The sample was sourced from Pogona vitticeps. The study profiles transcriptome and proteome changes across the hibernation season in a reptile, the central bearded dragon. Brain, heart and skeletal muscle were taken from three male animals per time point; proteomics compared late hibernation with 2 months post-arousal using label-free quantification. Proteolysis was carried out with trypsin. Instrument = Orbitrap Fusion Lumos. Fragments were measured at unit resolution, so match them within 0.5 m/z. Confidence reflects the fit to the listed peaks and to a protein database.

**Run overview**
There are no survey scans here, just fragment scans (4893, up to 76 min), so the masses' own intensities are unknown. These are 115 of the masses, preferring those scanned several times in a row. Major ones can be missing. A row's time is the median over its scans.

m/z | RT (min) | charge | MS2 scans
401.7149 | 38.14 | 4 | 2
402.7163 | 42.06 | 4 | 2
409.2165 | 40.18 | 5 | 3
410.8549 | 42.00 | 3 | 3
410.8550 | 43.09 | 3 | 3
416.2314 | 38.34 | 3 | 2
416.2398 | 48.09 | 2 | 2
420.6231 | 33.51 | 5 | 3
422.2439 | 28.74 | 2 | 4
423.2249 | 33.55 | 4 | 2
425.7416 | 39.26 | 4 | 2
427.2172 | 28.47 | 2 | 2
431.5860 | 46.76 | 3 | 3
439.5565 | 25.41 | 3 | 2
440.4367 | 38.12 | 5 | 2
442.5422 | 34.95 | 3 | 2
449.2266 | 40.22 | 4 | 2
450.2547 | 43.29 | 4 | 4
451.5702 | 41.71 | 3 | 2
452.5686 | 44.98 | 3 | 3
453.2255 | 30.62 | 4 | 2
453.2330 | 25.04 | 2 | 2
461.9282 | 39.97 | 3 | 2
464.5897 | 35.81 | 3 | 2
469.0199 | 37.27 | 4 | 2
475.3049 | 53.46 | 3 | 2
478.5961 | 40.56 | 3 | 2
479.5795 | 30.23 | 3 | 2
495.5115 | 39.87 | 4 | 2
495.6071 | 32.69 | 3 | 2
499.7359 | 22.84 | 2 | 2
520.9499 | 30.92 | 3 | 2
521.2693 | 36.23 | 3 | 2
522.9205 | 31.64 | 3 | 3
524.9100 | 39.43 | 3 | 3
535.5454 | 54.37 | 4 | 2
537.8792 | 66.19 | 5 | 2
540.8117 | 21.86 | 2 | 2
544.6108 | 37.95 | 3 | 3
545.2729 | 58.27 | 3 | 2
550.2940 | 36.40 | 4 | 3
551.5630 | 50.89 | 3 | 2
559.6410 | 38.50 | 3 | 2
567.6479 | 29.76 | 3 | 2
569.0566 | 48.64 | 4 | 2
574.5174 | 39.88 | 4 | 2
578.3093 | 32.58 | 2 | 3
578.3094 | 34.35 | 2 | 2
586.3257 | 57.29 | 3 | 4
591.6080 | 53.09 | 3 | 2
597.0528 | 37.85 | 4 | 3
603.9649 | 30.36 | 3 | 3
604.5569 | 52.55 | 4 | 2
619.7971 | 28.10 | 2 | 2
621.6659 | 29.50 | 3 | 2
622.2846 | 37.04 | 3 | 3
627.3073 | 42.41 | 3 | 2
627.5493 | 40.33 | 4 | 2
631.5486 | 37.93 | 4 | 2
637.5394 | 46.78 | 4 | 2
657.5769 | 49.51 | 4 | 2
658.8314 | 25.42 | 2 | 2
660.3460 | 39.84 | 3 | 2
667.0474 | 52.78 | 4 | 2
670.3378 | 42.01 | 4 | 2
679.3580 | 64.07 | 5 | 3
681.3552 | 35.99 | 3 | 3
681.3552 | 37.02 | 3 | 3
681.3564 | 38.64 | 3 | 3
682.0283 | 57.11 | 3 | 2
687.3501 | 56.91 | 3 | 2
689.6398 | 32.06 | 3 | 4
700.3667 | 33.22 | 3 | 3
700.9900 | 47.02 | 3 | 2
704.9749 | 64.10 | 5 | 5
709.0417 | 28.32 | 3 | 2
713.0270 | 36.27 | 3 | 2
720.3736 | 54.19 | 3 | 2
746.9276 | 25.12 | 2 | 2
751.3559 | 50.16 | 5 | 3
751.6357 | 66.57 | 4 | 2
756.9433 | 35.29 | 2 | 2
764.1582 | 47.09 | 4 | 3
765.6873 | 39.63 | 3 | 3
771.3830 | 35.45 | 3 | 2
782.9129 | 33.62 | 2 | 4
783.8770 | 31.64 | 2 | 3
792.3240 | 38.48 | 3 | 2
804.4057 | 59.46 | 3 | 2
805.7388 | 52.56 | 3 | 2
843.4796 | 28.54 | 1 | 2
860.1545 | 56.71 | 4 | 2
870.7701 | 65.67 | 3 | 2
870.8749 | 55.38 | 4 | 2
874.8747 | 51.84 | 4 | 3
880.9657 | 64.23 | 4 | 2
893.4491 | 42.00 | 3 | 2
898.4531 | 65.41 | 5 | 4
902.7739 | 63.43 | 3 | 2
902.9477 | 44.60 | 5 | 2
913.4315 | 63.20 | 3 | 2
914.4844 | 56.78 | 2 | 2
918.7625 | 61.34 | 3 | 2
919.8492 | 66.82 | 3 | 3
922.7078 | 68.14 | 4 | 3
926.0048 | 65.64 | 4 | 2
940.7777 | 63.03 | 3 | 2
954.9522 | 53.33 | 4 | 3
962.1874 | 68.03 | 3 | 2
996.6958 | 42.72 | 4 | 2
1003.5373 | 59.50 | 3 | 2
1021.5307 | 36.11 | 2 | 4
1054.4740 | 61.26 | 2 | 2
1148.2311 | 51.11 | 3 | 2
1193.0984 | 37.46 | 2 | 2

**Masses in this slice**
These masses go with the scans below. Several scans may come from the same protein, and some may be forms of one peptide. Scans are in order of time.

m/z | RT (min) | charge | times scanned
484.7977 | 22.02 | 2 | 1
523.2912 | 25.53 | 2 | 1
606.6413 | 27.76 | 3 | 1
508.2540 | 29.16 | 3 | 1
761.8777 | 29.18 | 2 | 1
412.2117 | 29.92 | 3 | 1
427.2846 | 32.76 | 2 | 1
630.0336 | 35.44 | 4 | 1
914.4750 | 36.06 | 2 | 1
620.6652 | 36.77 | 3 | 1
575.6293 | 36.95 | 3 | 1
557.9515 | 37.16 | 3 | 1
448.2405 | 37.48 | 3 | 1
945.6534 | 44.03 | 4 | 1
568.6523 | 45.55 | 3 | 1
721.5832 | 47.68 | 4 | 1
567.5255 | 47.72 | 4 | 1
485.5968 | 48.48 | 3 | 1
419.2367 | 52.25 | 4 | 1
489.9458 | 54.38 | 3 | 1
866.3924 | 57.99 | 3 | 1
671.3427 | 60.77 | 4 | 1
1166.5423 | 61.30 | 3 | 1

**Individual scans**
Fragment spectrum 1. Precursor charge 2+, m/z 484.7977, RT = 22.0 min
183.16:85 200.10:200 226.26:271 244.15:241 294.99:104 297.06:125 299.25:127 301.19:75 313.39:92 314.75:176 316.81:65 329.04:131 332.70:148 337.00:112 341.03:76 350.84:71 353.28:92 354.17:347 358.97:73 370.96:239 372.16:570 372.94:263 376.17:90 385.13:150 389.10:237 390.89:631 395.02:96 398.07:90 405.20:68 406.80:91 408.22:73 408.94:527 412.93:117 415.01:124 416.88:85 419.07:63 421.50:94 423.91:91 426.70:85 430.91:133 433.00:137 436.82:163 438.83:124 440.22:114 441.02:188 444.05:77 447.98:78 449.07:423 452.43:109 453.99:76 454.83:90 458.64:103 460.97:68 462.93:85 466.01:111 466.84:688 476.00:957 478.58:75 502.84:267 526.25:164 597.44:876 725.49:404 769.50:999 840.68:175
ID: AKGDPKKPK, probability 98%
Assignments:
  183.16 b2-NH3
  200.10 b2
  244.15 y2
  299.25 y5++ or b6++
  354.17 b4-H2O or y3-H2O
  372.16 b4
  476.00 parent-H2O++
  597.44 y5
  725.49 b7
  769.50 y7

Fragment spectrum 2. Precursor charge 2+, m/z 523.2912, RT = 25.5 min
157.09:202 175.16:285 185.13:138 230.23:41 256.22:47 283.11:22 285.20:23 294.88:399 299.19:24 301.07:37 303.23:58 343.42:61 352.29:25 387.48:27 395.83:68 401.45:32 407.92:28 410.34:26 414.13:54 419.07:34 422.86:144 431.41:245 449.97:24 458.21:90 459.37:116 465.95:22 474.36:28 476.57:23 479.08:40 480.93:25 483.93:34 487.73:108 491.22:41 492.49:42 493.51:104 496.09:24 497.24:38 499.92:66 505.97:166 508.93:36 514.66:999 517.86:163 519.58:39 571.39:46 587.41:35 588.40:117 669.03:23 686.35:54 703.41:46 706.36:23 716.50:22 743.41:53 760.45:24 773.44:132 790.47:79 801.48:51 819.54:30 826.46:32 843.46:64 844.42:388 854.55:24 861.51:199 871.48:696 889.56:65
ID: AIASDERKR, probability 99%
Assignments:
  157.09 a2 or y1-H2O
  175.16 y1
  185.13 b2
  256.22 b3
  285.20 y2-H2O
  294.88 y4++
  303.23 y2
  431.41 y7++
  458.21 b5
  459.37 y3
  487.73 y8++
  514.66 parent-H2O++
  571.39 y4-NH3
  587.41 b6
  588.40 y4
  686.35 y5-NH3
  703.41 y5
  743.41 b7
  773.44 y6-NH3
  790.47 y6
  844.42 y7-NH3
  854.55 b8-NH3
  861.51 y7
  871.48 b8

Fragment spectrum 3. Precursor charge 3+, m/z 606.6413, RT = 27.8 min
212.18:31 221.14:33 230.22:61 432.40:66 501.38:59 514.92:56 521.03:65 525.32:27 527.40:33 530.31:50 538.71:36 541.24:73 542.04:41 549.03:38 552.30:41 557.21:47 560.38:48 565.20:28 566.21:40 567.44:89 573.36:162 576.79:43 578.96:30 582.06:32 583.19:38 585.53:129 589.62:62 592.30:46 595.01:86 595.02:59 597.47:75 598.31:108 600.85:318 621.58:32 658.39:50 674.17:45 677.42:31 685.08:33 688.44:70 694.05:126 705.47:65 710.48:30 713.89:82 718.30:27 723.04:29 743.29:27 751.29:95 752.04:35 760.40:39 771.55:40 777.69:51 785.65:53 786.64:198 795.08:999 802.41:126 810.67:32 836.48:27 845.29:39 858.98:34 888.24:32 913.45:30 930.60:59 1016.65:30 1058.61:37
ID: TKSDAEQQKNQQSLGR, probability 99%
Assignments:
  212.18 b2-H2O
  230.22 b2
  560.38 y5
  573.36 y15+++
  600.85 parent-H2O+++
  658.39 y11++
  688.44 y6
  694.05 y12++ or b12++
  751.29 y13++
  760.40 b7
  795.08 y14++
  802.41 y7
  858.98 y15++
  930.60 y8
  1016.65 b9
  1058.61 y9

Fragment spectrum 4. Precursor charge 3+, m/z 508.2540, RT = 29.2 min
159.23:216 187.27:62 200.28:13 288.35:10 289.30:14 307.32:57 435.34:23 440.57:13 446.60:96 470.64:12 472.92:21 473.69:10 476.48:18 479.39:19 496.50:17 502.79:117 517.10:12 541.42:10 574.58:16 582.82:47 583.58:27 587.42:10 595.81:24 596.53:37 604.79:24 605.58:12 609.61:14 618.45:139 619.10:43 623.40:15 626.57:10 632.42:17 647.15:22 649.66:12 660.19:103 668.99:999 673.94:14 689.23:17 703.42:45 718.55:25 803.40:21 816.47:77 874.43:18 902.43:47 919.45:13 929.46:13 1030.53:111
ID: SVTAC(cam)REANVKC(cam)K, probability 99%
Assignments:
  159.23 a2
  187.27 b2
  307.32 y2
  435.34 y3
  446.60 y11+++
  582.82 y9++
  618.45 y10++
  660.19 y11-H2O++
  668.99 y11++
  718.55 y12++

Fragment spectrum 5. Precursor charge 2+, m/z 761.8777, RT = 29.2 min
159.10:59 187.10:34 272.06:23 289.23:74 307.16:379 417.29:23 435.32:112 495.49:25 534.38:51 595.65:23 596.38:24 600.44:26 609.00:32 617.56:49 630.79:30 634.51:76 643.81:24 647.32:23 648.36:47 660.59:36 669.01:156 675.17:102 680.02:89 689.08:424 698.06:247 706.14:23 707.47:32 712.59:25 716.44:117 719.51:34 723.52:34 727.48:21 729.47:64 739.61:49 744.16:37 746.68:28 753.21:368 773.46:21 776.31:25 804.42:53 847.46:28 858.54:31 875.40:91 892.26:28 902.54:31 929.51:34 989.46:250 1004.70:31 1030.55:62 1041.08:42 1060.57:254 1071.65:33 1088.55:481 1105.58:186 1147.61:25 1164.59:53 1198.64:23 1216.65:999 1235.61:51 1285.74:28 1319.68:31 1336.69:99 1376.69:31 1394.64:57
The same neutral mass as scan 4, at another charge and at about the same time. Recurring here: scan 4's b2, y2, y3 and y11++.
ID: SVTAC(cam)REANVKC(cam)K, probability 99%
Assignments:
  159.10 a2
  187.10 b2
  289.23 y2-H2O
  307.16 y2
  417.29 y3-H2O
  435.32 y3
  534.38 y4
  647.32 a6
  648.36 y5
  669.01 y11++
  675.17 b6
  680.02 b12-H2O++
  689.08 b12++
  719.51 y6
  753.21 parent-H2O++
  804.42 b7
  847.46 a8
  858.54 b8-NH3
  875.40 b8
  989.46 b9
  1004.70 y8
  1060.57 a10
  1071.65 b10-NH3
  1088.55 b10
  1147.61 y9-NH3
  1164.59 y9
  1198.64 b11-H2O
  1216.65 b11
  1235.61 y10
  1319.68 y11-NH3
  1336.69 y11
  1376.69 b12

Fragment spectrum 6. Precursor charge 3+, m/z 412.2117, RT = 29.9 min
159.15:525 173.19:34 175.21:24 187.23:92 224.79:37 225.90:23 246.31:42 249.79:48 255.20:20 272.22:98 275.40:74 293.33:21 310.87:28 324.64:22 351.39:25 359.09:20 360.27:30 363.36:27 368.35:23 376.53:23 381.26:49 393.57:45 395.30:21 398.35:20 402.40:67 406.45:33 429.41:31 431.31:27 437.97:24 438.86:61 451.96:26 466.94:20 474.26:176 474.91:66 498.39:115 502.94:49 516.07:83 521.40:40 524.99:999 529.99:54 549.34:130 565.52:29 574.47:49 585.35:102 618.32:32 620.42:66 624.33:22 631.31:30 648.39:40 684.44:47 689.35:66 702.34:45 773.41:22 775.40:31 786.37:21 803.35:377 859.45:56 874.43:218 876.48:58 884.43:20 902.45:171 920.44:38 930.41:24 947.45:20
Relative to scan 4, the neutral mass is about 288.13 Da lighter. Recurring here: scan 4's b2. Shifted by that mass, divided by the ion's charge: scan 4's y10++ to 474.26 (y8++ here), y11++ to 524.99 (y9++ here), y12++ to 574.47 (y10++ here).
ID: SVTAC(cam)REANVK, probability 99%
Assignments:
  159.15 a2
  187.23 b2
  246.31 y2
  360.27 y3
  431.31 y4
  474.26 y8++
  516.07 y9-H2O++ or y9-NH3++
  524.99 y9++
  574.47 y10++
  876.48 y7
  947.45 y8

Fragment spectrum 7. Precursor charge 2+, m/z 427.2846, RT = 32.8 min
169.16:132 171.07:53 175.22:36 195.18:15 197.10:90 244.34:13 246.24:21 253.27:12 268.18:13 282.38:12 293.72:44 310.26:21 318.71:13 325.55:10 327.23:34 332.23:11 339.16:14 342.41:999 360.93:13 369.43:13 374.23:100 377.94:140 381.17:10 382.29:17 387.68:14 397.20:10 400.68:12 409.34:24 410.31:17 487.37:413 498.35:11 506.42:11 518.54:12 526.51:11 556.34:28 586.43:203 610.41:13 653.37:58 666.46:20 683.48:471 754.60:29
ID: VAPVIKAR, probability 99%
Assignments:
  171.07 b2
  175.22 y1
  246.24 y2
  293.72 y5++
  342.41 y6++
  374.23 y3
  377.94 y7++
  487.37 y4
  586.43 y5
  683.48 y6
  754.60 y7

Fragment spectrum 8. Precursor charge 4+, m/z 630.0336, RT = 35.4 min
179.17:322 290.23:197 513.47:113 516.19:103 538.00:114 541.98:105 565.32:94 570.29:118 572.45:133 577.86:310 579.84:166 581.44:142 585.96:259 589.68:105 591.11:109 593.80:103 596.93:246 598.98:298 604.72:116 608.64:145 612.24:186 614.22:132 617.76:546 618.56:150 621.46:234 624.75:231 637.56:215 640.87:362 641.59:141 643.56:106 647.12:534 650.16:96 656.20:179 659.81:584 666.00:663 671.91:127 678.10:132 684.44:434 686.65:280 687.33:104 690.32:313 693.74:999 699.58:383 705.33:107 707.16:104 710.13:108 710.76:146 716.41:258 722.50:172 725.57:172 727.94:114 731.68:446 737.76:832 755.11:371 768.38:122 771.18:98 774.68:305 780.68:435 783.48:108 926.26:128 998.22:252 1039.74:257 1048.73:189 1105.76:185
ID: TDRRNEQTGLLSHGGGGGGSGTNEC(cam), probability 99%
Assignments:
  179.17 y1
  650.16 y6-NH3
  666.00 b21+++
  686.65 b12++
  699.58 b22+++
  707.16 y7-NH3
  737.76 b23+++
  755.11 b13++
  780.68 b24+++
  783.48 b14++
  926.26 b19++
  998.22 b21++
  1048.73 b22++
  1105.76 b23++

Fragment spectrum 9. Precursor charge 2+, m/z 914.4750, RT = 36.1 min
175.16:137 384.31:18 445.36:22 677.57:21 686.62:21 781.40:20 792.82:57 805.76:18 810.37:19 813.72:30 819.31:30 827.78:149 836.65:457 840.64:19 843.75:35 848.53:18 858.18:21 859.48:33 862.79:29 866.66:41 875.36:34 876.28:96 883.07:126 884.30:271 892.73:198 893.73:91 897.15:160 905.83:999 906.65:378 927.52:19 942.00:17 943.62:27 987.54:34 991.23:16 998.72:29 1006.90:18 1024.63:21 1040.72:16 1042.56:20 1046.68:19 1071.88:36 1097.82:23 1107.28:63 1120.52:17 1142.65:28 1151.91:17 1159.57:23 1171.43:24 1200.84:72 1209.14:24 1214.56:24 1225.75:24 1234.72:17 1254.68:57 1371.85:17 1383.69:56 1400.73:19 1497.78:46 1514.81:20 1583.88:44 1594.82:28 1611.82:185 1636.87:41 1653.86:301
ID: RLNQIGVENTEENRR, probability 99%
Assignments:
  175.16 y1
  384.31 b3
  445.36 y3
  781.40 b7
  827.78 b14++ or y14-H2O++
  836.65 y14++
  905.83 parent-H2O++
  1024.63 b9
  1254.68 b11
  1383.69 b12
  1497.78 b13
  1636.87 b14-NH3
  1653.86 b14

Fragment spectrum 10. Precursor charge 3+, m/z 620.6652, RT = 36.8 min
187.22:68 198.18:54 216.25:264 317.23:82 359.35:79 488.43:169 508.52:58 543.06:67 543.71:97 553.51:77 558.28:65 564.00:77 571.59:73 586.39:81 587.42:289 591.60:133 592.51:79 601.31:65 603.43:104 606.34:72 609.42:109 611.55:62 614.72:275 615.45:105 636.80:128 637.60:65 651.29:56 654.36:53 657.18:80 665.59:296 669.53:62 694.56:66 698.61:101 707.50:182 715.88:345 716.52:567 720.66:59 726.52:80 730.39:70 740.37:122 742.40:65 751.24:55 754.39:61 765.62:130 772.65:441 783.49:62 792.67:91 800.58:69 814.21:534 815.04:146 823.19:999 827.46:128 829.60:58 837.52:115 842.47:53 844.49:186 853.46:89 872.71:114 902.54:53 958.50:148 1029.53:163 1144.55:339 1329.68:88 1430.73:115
ID: SKTITGKDANQEVEIAR, probability 99%
Assignments:
  198.18 b2-H2O
  216.25 b2
  317.23 b3
  359.35 y3
  488.43 y4
  587.42 y5
  614.72 parent-H2O+++
  636.80 y11++
  665.59 y12++
  715.88 y13++
  716.52 y6 or b7
  742.40 b14-H2O++
  772.65 y14++
  814.21 y15-H2O++
  823.19 y15++
  827.46 y7-NH3
  844.49 y7
  902.54 b9
  958.50 y8
  1029.53 y9
  1144.55 y10
  1329.68 y12
  1430.73 y13

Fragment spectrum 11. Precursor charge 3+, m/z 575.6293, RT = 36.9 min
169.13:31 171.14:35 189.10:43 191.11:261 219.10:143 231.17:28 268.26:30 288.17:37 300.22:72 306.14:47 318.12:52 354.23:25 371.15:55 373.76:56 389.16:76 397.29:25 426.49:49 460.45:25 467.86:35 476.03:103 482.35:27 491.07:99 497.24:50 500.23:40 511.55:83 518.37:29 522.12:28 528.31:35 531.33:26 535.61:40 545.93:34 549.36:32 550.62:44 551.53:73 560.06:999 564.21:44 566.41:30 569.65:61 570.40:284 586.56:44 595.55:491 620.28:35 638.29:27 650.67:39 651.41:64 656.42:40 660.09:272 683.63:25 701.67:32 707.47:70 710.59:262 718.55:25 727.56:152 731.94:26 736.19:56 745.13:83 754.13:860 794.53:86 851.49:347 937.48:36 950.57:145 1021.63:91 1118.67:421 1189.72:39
ID: SMSTEAPAVGSHPGKLR, probability 99%
Assignments:
  191.11 a2
  219.10 b2
  306.14 b3
  354.23 y6++
  389.16 b4-H2O
  426.49 y8++
  476.03 y9++
  511.55 y10++
  560.06 y11++
  570.40 y5
  595.55 y12++
  660.09 y13++
  707.47 y6
  710.59 y14++ or b15-H2O++
  745.13 y15-H2O++
  754.13 y15++
  794.53 y7
  851.49 y8
  950.57 y9
  1021.63 y10
  1118.67 y11
  1189.72 y12

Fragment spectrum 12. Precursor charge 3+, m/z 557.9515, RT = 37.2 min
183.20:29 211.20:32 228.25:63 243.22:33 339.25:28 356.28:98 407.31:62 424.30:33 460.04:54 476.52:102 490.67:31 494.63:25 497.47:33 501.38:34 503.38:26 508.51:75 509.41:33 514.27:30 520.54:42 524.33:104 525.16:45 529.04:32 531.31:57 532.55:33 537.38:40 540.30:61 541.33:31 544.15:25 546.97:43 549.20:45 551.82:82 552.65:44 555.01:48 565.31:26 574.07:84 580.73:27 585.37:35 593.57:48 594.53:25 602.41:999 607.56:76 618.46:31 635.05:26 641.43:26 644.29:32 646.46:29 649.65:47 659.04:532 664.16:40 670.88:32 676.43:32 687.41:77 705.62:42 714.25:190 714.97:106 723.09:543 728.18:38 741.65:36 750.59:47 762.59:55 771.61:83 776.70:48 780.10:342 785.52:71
ID: LNQIGVENTEENRR, probability 99%
Assignments:
  228.25 b2
  356.28 b3
  476.52 b9-H2O++ or y12-H2O+++
  524.33 y8++
  574.07 y9++
  602.41 y10++
  659.04 y11++
  714.25 y12-H2O++ or y12-NH3++
  723.09 y12++
  780.10 y13++

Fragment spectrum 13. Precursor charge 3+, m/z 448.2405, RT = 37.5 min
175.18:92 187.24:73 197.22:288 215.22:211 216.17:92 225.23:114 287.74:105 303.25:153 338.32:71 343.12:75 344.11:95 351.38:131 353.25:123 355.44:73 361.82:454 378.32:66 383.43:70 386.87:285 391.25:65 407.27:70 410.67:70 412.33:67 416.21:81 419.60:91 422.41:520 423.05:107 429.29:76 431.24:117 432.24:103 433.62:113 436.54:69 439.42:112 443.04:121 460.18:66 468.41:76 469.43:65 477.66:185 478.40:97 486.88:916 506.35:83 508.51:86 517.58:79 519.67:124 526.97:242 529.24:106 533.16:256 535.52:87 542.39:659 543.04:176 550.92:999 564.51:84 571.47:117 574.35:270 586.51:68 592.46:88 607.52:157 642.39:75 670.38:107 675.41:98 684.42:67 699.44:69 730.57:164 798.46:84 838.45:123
ID: ELQEAALREQR, probability 99%
Assignments:
  175.18 y1
  215.22 a2
  303.25 y2
  343.12 a3
  351.38 y5++
  353.25 b3-H2O
  386.87 y6++
  422.41 y7++
  486.88 y8++
  550.92 y9++
  607.52 y10++
  642.39 b6
  684.42 y5-NH3

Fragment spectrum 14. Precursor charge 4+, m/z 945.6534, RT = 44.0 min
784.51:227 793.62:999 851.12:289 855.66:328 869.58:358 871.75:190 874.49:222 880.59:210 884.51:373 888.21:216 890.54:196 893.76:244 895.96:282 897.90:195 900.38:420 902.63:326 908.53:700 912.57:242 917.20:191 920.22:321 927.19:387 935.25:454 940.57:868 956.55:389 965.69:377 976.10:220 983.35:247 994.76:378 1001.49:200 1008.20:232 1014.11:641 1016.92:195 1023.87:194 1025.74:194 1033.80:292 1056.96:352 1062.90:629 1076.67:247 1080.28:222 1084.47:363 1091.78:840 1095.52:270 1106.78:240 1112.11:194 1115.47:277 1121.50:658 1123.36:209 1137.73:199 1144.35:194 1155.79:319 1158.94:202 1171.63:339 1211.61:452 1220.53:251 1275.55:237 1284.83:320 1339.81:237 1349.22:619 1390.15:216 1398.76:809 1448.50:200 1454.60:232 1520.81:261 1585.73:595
ID: SSSSASSFGSVVEEQEGGHDDDPGMESQSSSGTPHKR, probability 99%
Assignments:
  793.62 y15++
  869.58 y8
  908.53 y17++
  956.55 y9
  1014.11 y29+++
  1062.90 y20++ or y30+++
  1084.47 y10
  1091.78 y21++
  1137.73 b23-H2O++
  1171.63 y11
  1284.83 y24++
  1349.22 y25++
  1398.76 y26++
  1448.50 y27++
  1585.73 y15

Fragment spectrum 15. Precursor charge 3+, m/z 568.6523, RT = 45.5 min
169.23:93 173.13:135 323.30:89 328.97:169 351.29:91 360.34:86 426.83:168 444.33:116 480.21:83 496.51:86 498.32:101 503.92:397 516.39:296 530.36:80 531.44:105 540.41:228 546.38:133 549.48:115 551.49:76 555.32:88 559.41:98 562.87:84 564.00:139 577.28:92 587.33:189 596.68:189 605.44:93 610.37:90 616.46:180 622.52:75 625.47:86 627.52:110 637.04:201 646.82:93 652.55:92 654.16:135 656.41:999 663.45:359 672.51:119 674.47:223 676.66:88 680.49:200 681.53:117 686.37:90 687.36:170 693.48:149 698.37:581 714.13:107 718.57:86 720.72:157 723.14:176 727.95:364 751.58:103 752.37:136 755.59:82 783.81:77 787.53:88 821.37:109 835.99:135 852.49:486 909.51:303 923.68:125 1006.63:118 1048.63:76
ID: SLGKGSPAPGPVPDGVIR, probability 99%
Assignments:
  173.13 a2
  426.83 b10++ or y8++
  444.33 y4
  503.92 y10++
  530.36 b6 or y11-H2O++
  559.41 y5
  562.87 parent-H2O+++
  610.37 b7-NH3
  656.41 y6
  698.37 b8
  752.37 y16++
  755.59 y7
  852.49 y8 or b10
  909.51 y9
  1006.63 y10
  1048.63 b12

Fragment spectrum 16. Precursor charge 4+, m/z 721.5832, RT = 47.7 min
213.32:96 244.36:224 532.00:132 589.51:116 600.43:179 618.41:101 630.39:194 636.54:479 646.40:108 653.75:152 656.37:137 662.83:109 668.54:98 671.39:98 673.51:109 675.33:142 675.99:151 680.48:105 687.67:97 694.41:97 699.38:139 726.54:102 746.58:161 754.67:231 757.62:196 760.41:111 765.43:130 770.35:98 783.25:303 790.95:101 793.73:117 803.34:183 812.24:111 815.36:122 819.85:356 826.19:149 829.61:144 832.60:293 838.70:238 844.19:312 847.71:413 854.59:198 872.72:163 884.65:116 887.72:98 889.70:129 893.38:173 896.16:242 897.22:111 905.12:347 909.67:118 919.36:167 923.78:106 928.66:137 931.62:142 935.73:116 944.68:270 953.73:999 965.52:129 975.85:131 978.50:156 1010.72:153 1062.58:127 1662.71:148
ID: VSVC(cam)AEAFNPDEEEEDTEPRVVHPK, probability 99%
Assignments:
  244.36 y2
  532.00 y9++
  589.51 y10++
  646.40 b6
  699.38 b7-H2O
  783.25 y13++
  832.60 y7
  838.70 y14-H2O++
  847.71 y14++
  896.16 y15-H2O++
  905.12 y15++
  944.68 y8-NH3 or y16-H2O++
  953.73 y16++
  978.50 b9
  1010.72 y17++
  1062.58 y9

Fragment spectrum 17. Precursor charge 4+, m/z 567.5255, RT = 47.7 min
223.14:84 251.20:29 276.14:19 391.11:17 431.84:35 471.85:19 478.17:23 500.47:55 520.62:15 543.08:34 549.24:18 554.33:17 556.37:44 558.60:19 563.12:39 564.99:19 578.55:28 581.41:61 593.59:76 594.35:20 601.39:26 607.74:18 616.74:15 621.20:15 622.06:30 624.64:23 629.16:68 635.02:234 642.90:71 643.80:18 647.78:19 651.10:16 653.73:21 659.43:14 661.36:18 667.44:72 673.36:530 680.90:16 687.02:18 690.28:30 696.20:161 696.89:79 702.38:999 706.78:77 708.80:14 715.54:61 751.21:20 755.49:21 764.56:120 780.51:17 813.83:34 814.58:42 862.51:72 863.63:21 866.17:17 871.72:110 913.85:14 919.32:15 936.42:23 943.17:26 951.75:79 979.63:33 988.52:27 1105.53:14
ID: no confident match

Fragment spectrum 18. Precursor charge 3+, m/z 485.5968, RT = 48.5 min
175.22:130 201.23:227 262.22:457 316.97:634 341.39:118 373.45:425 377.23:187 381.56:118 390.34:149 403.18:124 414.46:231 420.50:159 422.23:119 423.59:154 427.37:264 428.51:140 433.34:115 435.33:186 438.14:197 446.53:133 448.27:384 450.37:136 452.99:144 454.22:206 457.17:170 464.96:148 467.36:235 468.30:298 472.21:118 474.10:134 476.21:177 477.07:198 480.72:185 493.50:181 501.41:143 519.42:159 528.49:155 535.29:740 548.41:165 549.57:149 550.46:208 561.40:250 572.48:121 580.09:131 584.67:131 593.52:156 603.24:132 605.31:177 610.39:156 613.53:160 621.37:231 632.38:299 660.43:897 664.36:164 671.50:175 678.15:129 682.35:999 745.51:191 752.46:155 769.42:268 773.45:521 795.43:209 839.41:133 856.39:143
ID: LYRQVLFSADSR, probability 99%
Assignments:
  175.22 y1
  262.22 y2
  377.23 y3
  433.34 b3
  448.27 y4
  535.29 y5
  561.40 b4
  660.43 b5
  671.50 y11++
  682.35 y6
  773.45 b6
  795.43 y7

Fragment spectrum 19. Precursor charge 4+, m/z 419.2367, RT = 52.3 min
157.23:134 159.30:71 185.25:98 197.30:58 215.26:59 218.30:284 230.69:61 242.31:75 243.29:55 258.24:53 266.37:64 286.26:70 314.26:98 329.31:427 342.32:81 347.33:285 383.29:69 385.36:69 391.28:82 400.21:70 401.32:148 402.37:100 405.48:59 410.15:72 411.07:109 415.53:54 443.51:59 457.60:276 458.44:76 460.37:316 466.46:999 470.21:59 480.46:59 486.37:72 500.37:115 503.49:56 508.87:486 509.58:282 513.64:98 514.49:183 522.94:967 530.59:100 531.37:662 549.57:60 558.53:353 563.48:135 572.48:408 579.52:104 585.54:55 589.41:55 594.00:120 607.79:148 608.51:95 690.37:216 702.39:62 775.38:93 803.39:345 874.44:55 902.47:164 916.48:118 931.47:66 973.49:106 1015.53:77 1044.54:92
ID: KLTGMERDLVAIEAK, probability 99%
Assignments:
  218.30 y2
  230.69 y4++
  242.31 b2
  347.33 y3
  383.29 b4-NH3
  460.37 y4
  466.46 b8++
  522.94 b9++
  531.37 y5 or b5
  563.48 b10-H2O++ or y10-H2O++
  572.48 y10++ or b10++
  607.79 b11++
  931.47 b8
  1044.54 b9

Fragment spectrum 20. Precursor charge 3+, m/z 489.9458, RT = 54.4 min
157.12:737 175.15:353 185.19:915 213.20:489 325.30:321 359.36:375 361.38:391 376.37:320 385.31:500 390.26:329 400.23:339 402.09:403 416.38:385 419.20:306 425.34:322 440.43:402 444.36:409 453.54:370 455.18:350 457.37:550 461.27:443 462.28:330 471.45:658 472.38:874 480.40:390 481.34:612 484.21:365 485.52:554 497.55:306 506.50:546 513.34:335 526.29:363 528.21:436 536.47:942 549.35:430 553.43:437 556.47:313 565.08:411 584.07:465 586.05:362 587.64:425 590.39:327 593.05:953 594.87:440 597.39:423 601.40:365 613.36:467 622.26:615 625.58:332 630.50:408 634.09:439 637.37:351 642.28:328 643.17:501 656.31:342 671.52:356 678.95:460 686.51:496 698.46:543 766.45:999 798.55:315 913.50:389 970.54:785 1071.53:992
ID: ALVLTGFGGYDKVK, probability 99%
Assignments:
  157.12 a2
  185.19 b2
  457.37 y8++
  484.21 parent-H2O+++
  536.47 y10++
  593.05 y11++
  642.28 y12++
  766.45 y7
  913.50 y8
  970.54 y9
  1071.53 y10

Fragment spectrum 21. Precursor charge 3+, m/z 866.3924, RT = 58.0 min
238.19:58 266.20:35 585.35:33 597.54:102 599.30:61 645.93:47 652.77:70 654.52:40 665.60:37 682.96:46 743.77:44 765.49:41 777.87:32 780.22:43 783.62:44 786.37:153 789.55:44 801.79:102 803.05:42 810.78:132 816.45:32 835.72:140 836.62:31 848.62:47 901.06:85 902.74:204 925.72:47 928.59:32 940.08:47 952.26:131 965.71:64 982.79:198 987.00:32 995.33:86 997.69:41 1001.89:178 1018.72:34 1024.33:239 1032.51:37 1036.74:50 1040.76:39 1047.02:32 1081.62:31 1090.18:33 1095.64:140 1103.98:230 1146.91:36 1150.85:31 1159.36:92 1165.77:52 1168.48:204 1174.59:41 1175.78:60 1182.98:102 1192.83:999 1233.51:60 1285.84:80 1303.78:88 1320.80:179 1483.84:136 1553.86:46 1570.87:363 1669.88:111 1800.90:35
ID: MMEC(cam)GSTMVSYQPLGDKVNFFR, probability 99%
Assignments:
  786.37 y13++
  835.72 y14++
  901.06 y15++
  995.33 y17++
  1095.64 y9
  1103.98 y19++
  1159.36 y20-H2O++
  1168.48 y20++
  1175.78 y10-NH3
  1192.83 y10
  1233.51 y21++
  1303.78 y11-NH3
  1320.80 y11
  1483.84 y12
  1553.86 y13-NH3
  1570.87 y13
  1669.88 y14
  1800.90 y15

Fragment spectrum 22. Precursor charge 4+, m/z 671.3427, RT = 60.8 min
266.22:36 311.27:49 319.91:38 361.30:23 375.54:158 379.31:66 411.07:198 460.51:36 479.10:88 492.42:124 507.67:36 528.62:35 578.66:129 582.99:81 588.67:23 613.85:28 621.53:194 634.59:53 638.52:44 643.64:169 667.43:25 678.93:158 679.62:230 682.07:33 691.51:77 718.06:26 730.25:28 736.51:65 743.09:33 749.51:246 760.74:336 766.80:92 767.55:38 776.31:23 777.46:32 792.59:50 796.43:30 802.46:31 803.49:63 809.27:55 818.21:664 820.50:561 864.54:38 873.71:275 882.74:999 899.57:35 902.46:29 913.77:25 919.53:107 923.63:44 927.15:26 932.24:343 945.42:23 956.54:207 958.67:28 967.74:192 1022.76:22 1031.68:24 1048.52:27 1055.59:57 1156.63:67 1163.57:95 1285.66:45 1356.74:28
ID: HQILEQAVEDYAETVHQLSKTSR, probability 99%
Assignments:
  266.22 b2
  311.27 b5++
  361.30 b3-H2O
  375.54 b6++
  379.31 b3
  411.07 b7++
  460.51 b8++
  479.10 y8++
  492.42 b4
  578.66 y5
  621.53 b5
  643.64 y11++
  678.93 y12++
  691.51 y6
  749.51 b6
  760.74 y13++
  803.49 b7-NH3
  818.21 y14++
  820.50 b7
  873.71 y15-H2O++
  882.74 y15++
  902.46 b8-NH3
  919.53 b8
  932.24 y16++
  956.54 y8
  967.74 y17++
  1048.52 b9
  1055.59 y9
  1156.63 y10
  1163.57 b10
  1285.66 y11
  1356.74 y12

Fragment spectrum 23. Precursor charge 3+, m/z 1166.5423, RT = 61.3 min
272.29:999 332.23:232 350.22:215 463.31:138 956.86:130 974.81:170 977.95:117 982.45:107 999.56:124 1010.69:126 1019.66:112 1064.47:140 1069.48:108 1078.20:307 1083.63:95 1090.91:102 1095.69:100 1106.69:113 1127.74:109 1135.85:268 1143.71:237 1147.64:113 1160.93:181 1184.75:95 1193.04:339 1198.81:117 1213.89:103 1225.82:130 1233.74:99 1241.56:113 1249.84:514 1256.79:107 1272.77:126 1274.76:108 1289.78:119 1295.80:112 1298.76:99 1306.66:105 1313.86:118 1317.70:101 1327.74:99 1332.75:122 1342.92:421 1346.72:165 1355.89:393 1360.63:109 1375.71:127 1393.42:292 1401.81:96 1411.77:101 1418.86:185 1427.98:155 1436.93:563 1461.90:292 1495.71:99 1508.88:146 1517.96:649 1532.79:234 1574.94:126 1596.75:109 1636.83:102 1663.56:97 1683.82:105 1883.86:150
ID: DSFIYSTWLDDSLSTTSGGSSPGPSRSPQPDPR, probability 90%
Assignments:
  272.29 y2
  332.23 b3-H2O
  350.22 b3
  463.31 b4
  977.95 y20++
  982.45 b8-H2O
  1078.20 y22++
  1095.69 b21-H2O++ or b9-H2O
  1135.85 y23++
  1160.93 parent-H2O+++
  1193.04 y24++
  1249.84 y25++
  1272.77 y12-H2O
  1342.92 y26++
  1393.42 y27++
  1427.98 y28-H2O++
  1436.93 y28++
  1517.96 y29++
  1574.94 y30++

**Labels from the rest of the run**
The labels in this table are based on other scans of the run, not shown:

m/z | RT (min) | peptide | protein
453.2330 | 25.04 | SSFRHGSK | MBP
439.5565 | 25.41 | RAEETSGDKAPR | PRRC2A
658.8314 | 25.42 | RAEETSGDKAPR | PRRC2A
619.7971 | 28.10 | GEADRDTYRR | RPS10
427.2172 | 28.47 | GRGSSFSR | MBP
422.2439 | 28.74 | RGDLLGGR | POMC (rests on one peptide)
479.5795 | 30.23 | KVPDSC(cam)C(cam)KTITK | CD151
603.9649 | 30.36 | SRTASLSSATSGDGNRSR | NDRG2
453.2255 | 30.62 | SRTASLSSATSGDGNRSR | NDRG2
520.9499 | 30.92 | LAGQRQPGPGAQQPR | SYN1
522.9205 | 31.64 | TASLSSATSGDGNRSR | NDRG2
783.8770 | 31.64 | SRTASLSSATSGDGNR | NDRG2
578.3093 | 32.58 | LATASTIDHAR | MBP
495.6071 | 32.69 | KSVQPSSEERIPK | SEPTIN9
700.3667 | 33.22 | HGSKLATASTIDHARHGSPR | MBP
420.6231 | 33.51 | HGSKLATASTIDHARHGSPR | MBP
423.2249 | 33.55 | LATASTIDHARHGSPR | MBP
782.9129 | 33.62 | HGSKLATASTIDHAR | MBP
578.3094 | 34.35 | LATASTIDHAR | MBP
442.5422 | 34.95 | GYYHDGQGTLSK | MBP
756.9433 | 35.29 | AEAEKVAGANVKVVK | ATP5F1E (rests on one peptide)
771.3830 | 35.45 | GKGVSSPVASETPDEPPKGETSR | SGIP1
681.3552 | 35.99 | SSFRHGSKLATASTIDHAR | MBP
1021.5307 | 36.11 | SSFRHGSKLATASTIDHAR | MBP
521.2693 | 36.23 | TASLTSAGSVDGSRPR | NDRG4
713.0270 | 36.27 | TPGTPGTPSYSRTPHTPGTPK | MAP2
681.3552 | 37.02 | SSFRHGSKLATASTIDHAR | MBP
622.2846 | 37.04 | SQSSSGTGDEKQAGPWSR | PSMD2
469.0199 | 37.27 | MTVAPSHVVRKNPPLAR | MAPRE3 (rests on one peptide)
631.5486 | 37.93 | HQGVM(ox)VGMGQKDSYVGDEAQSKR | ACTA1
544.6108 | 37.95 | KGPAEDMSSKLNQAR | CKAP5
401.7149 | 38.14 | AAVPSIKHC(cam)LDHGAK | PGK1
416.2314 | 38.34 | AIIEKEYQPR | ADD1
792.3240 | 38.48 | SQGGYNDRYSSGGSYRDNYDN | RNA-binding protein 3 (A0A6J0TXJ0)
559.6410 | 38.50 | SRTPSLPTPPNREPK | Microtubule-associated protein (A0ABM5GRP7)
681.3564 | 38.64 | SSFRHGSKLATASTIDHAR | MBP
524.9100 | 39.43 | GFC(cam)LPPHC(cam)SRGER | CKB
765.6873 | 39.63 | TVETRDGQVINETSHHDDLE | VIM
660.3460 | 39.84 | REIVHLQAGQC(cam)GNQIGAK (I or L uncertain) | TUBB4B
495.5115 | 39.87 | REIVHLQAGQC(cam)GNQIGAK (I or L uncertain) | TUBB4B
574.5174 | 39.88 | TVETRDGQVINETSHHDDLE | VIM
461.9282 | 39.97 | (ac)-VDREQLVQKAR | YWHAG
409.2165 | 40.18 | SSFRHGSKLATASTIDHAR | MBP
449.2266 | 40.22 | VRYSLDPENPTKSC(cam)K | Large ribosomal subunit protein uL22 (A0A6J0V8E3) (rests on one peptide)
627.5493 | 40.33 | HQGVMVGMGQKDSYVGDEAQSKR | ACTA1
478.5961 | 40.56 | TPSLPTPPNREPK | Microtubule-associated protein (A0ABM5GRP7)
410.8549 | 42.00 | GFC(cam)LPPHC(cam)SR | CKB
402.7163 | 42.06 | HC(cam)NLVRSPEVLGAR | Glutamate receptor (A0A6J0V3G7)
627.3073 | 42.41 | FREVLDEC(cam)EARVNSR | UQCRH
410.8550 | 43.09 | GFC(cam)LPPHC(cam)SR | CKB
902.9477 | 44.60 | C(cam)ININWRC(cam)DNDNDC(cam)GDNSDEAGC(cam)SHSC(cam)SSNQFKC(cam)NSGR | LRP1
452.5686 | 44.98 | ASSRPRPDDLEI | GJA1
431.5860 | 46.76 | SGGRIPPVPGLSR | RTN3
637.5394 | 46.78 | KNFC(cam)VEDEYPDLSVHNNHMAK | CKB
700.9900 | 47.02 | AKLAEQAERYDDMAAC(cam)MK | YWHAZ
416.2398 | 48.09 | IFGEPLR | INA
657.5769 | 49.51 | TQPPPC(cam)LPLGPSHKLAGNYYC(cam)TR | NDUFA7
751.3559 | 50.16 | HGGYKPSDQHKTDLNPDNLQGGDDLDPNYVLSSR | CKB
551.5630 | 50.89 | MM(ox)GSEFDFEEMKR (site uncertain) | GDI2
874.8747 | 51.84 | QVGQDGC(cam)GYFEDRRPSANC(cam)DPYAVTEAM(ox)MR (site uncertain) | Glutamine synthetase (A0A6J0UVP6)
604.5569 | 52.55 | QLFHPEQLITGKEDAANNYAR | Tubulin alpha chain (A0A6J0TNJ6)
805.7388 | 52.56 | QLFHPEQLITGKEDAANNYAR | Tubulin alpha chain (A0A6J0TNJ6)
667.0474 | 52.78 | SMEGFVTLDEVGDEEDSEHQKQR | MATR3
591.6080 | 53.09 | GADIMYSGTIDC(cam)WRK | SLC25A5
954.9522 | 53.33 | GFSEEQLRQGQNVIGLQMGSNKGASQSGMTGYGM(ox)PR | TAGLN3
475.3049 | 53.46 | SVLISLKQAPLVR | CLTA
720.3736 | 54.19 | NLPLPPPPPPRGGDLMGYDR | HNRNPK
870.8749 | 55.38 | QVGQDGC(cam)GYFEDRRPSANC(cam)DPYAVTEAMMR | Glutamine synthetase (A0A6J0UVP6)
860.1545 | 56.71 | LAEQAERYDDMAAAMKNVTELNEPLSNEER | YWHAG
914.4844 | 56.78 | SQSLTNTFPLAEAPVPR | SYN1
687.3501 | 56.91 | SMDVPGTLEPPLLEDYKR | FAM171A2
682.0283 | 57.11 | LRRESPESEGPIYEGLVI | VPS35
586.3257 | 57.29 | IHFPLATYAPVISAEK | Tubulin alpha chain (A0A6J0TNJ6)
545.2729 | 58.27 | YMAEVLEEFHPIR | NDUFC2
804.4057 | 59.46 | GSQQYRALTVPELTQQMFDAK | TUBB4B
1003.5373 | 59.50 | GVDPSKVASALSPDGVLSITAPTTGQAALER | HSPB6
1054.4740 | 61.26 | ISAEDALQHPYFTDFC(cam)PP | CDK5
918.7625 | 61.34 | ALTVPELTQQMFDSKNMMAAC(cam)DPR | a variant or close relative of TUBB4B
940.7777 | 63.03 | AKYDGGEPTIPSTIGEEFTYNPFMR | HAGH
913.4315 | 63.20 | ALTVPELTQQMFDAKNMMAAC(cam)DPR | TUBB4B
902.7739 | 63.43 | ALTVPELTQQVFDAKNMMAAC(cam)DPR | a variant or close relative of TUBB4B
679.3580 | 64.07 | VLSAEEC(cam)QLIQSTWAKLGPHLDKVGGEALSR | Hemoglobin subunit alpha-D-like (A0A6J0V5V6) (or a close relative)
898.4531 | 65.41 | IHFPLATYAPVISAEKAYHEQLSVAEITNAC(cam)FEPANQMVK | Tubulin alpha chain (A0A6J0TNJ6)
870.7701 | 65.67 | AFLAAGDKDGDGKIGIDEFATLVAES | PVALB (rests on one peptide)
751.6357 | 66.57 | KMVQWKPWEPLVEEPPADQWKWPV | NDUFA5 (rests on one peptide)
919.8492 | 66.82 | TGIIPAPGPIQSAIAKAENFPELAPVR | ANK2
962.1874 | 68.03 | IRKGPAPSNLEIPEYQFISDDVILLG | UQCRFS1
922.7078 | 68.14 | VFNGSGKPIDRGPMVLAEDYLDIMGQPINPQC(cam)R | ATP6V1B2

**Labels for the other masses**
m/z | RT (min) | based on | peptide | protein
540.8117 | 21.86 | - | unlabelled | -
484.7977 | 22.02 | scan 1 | AKGDPKKPK | HMGB3
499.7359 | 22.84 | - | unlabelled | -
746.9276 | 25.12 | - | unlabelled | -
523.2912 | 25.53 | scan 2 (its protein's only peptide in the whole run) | AIASDERKR | PPP5C (rests on one peptide)
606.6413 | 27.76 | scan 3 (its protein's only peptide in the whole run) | TKSDAEQQKNQQSLGR | EHBP1 (rests on one peptide)
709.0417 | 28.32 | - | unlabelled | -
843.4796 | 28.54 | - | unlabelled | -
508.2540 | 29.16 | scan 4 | SVTAC(cam)REANVKC(cam)K | SYP
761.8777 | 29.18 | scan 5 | SVTAC(cam)REANVKC(cam)K | SYP
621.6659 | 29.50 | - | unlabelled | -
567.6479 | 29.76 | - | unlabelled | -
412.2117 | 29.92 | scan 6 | SVTAC(cam)REANVK | SYP
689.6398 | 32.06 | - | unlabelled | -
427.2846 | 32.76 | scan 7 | VAPVIKAR | GAD2
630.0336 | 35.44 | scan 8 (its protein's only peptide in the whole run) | TDRRNEQTGLLSHGGGGGGSGTNEC(cam) | BCAM (rests on one peptide)
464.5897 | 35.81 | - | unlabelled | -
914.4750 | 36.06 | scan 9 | RLNQIGVENTEENRR | ALDOC
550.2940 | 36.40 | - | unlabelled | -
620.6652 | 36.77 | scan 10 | SKTITGKDANQEVEIAR | PRKAR2A
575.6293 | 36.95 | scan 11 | SMSTEAPAVGSHPGKLR | DBNL
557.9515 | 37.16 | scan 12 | LNQIGVENTEENRR | ALDOC
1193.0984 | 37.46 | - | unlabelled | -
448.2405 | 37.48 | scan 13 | ELQEAALREQR | DBNL
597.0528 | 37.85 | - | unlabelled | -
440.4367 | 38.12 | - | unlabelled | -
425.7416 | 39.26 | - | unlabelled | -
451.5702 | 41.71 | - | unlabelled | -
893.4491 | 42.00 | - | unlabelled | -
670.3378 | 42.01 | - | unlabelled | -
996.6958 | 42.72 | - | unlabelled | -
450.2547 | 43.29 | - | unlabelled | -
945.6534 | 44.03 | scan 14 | SSSSASSFGSVVEEQEGGHDDDPGMESQSSSGTPHKR | RAP1GAP
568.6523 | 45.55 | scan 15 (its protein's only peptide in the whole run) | SLGKGSPAPGPVPDGVIR | GSTO1 (rests on one peptide)
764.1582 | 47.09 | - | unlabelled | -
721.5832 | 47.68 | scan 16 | VSVC(cam)AEAFNPDEEEEDTEPRVVHPK | PRKAR2A
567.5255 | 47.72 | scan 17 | unlabelled | -
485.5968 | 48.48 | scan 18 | LYRQVLFSADSR | ALDOC
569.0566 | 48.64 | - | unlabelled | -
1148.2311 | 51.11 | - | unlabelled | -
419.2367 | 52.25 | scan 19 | KLTGMERDLVAIEAK | SPTBN1
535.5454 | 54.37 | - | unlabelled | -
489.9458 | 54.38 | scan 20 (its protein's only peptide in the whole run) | ALVLTGFGGYDKVK | VAT1 (rests on one peptide)
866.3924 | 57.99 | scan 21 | MMEC(cam)GSTMVSYQPLGDKVNFFR | GAD2
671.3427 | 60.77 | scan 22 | HQILEQAVEDYAETVHQLSKTSR | SPTBN1
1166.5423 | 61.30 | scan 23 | DSFIYSTWLDDSLSTTSGGSSPGPSRSPQPDPR | RAP1GAP
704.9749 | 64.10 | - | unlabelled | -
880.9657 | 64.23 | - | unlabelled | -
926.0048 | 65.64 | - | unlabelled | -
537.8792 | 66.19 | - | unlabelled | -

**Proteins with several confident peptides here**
- Scans 4, 5 and 6: 2 peptides of Synaptophysin (SYP, A0A6J0TK06). These scans cover residues 174-186 of its 298 residues.
- Scans 7 and 21: 2 peptides of Glutamate decarboxylase 2 (GAD2, A0A6J0UD59). These scans cover residues 528-557 of its 584 residues.
- Scans 9, 12 and 18: 3 peptides of Fructose-bisphosphate aldolase (ALDOC, A0ABM5ENT0). These scans cover residues 43-69 of its 364 residues.
- Scans 10 and 16: 2 peptides of cAMP-dependent protein kinase type II-alpha regulatory subunit (PRKAR2A, A0ABM5FJ26). These scans cover residues 109-133 and 323-339 of its 414 residues.
- Scans 11 and 13: 2 peptides of Drebrin-like protein isoform X1 (DBNL, A0A6J0UGD5). These scans cover residues 213-223 and 300-316 of its 484 residues.
- Scans 14 and 23: 2 peptides of Rap1 GTPase-activating protein 1 isoform X1 (RAP1GAP, A0ABM5EK50). These scans cover residues 661-730 of its 790 residues.
- Scans 19 and 22: 2 peptides of Spectrin beta chain (SPTBN1, A0ABM5FDW6). These scans cover residues 997-1011 and 1633-1655 of its 2359 residues.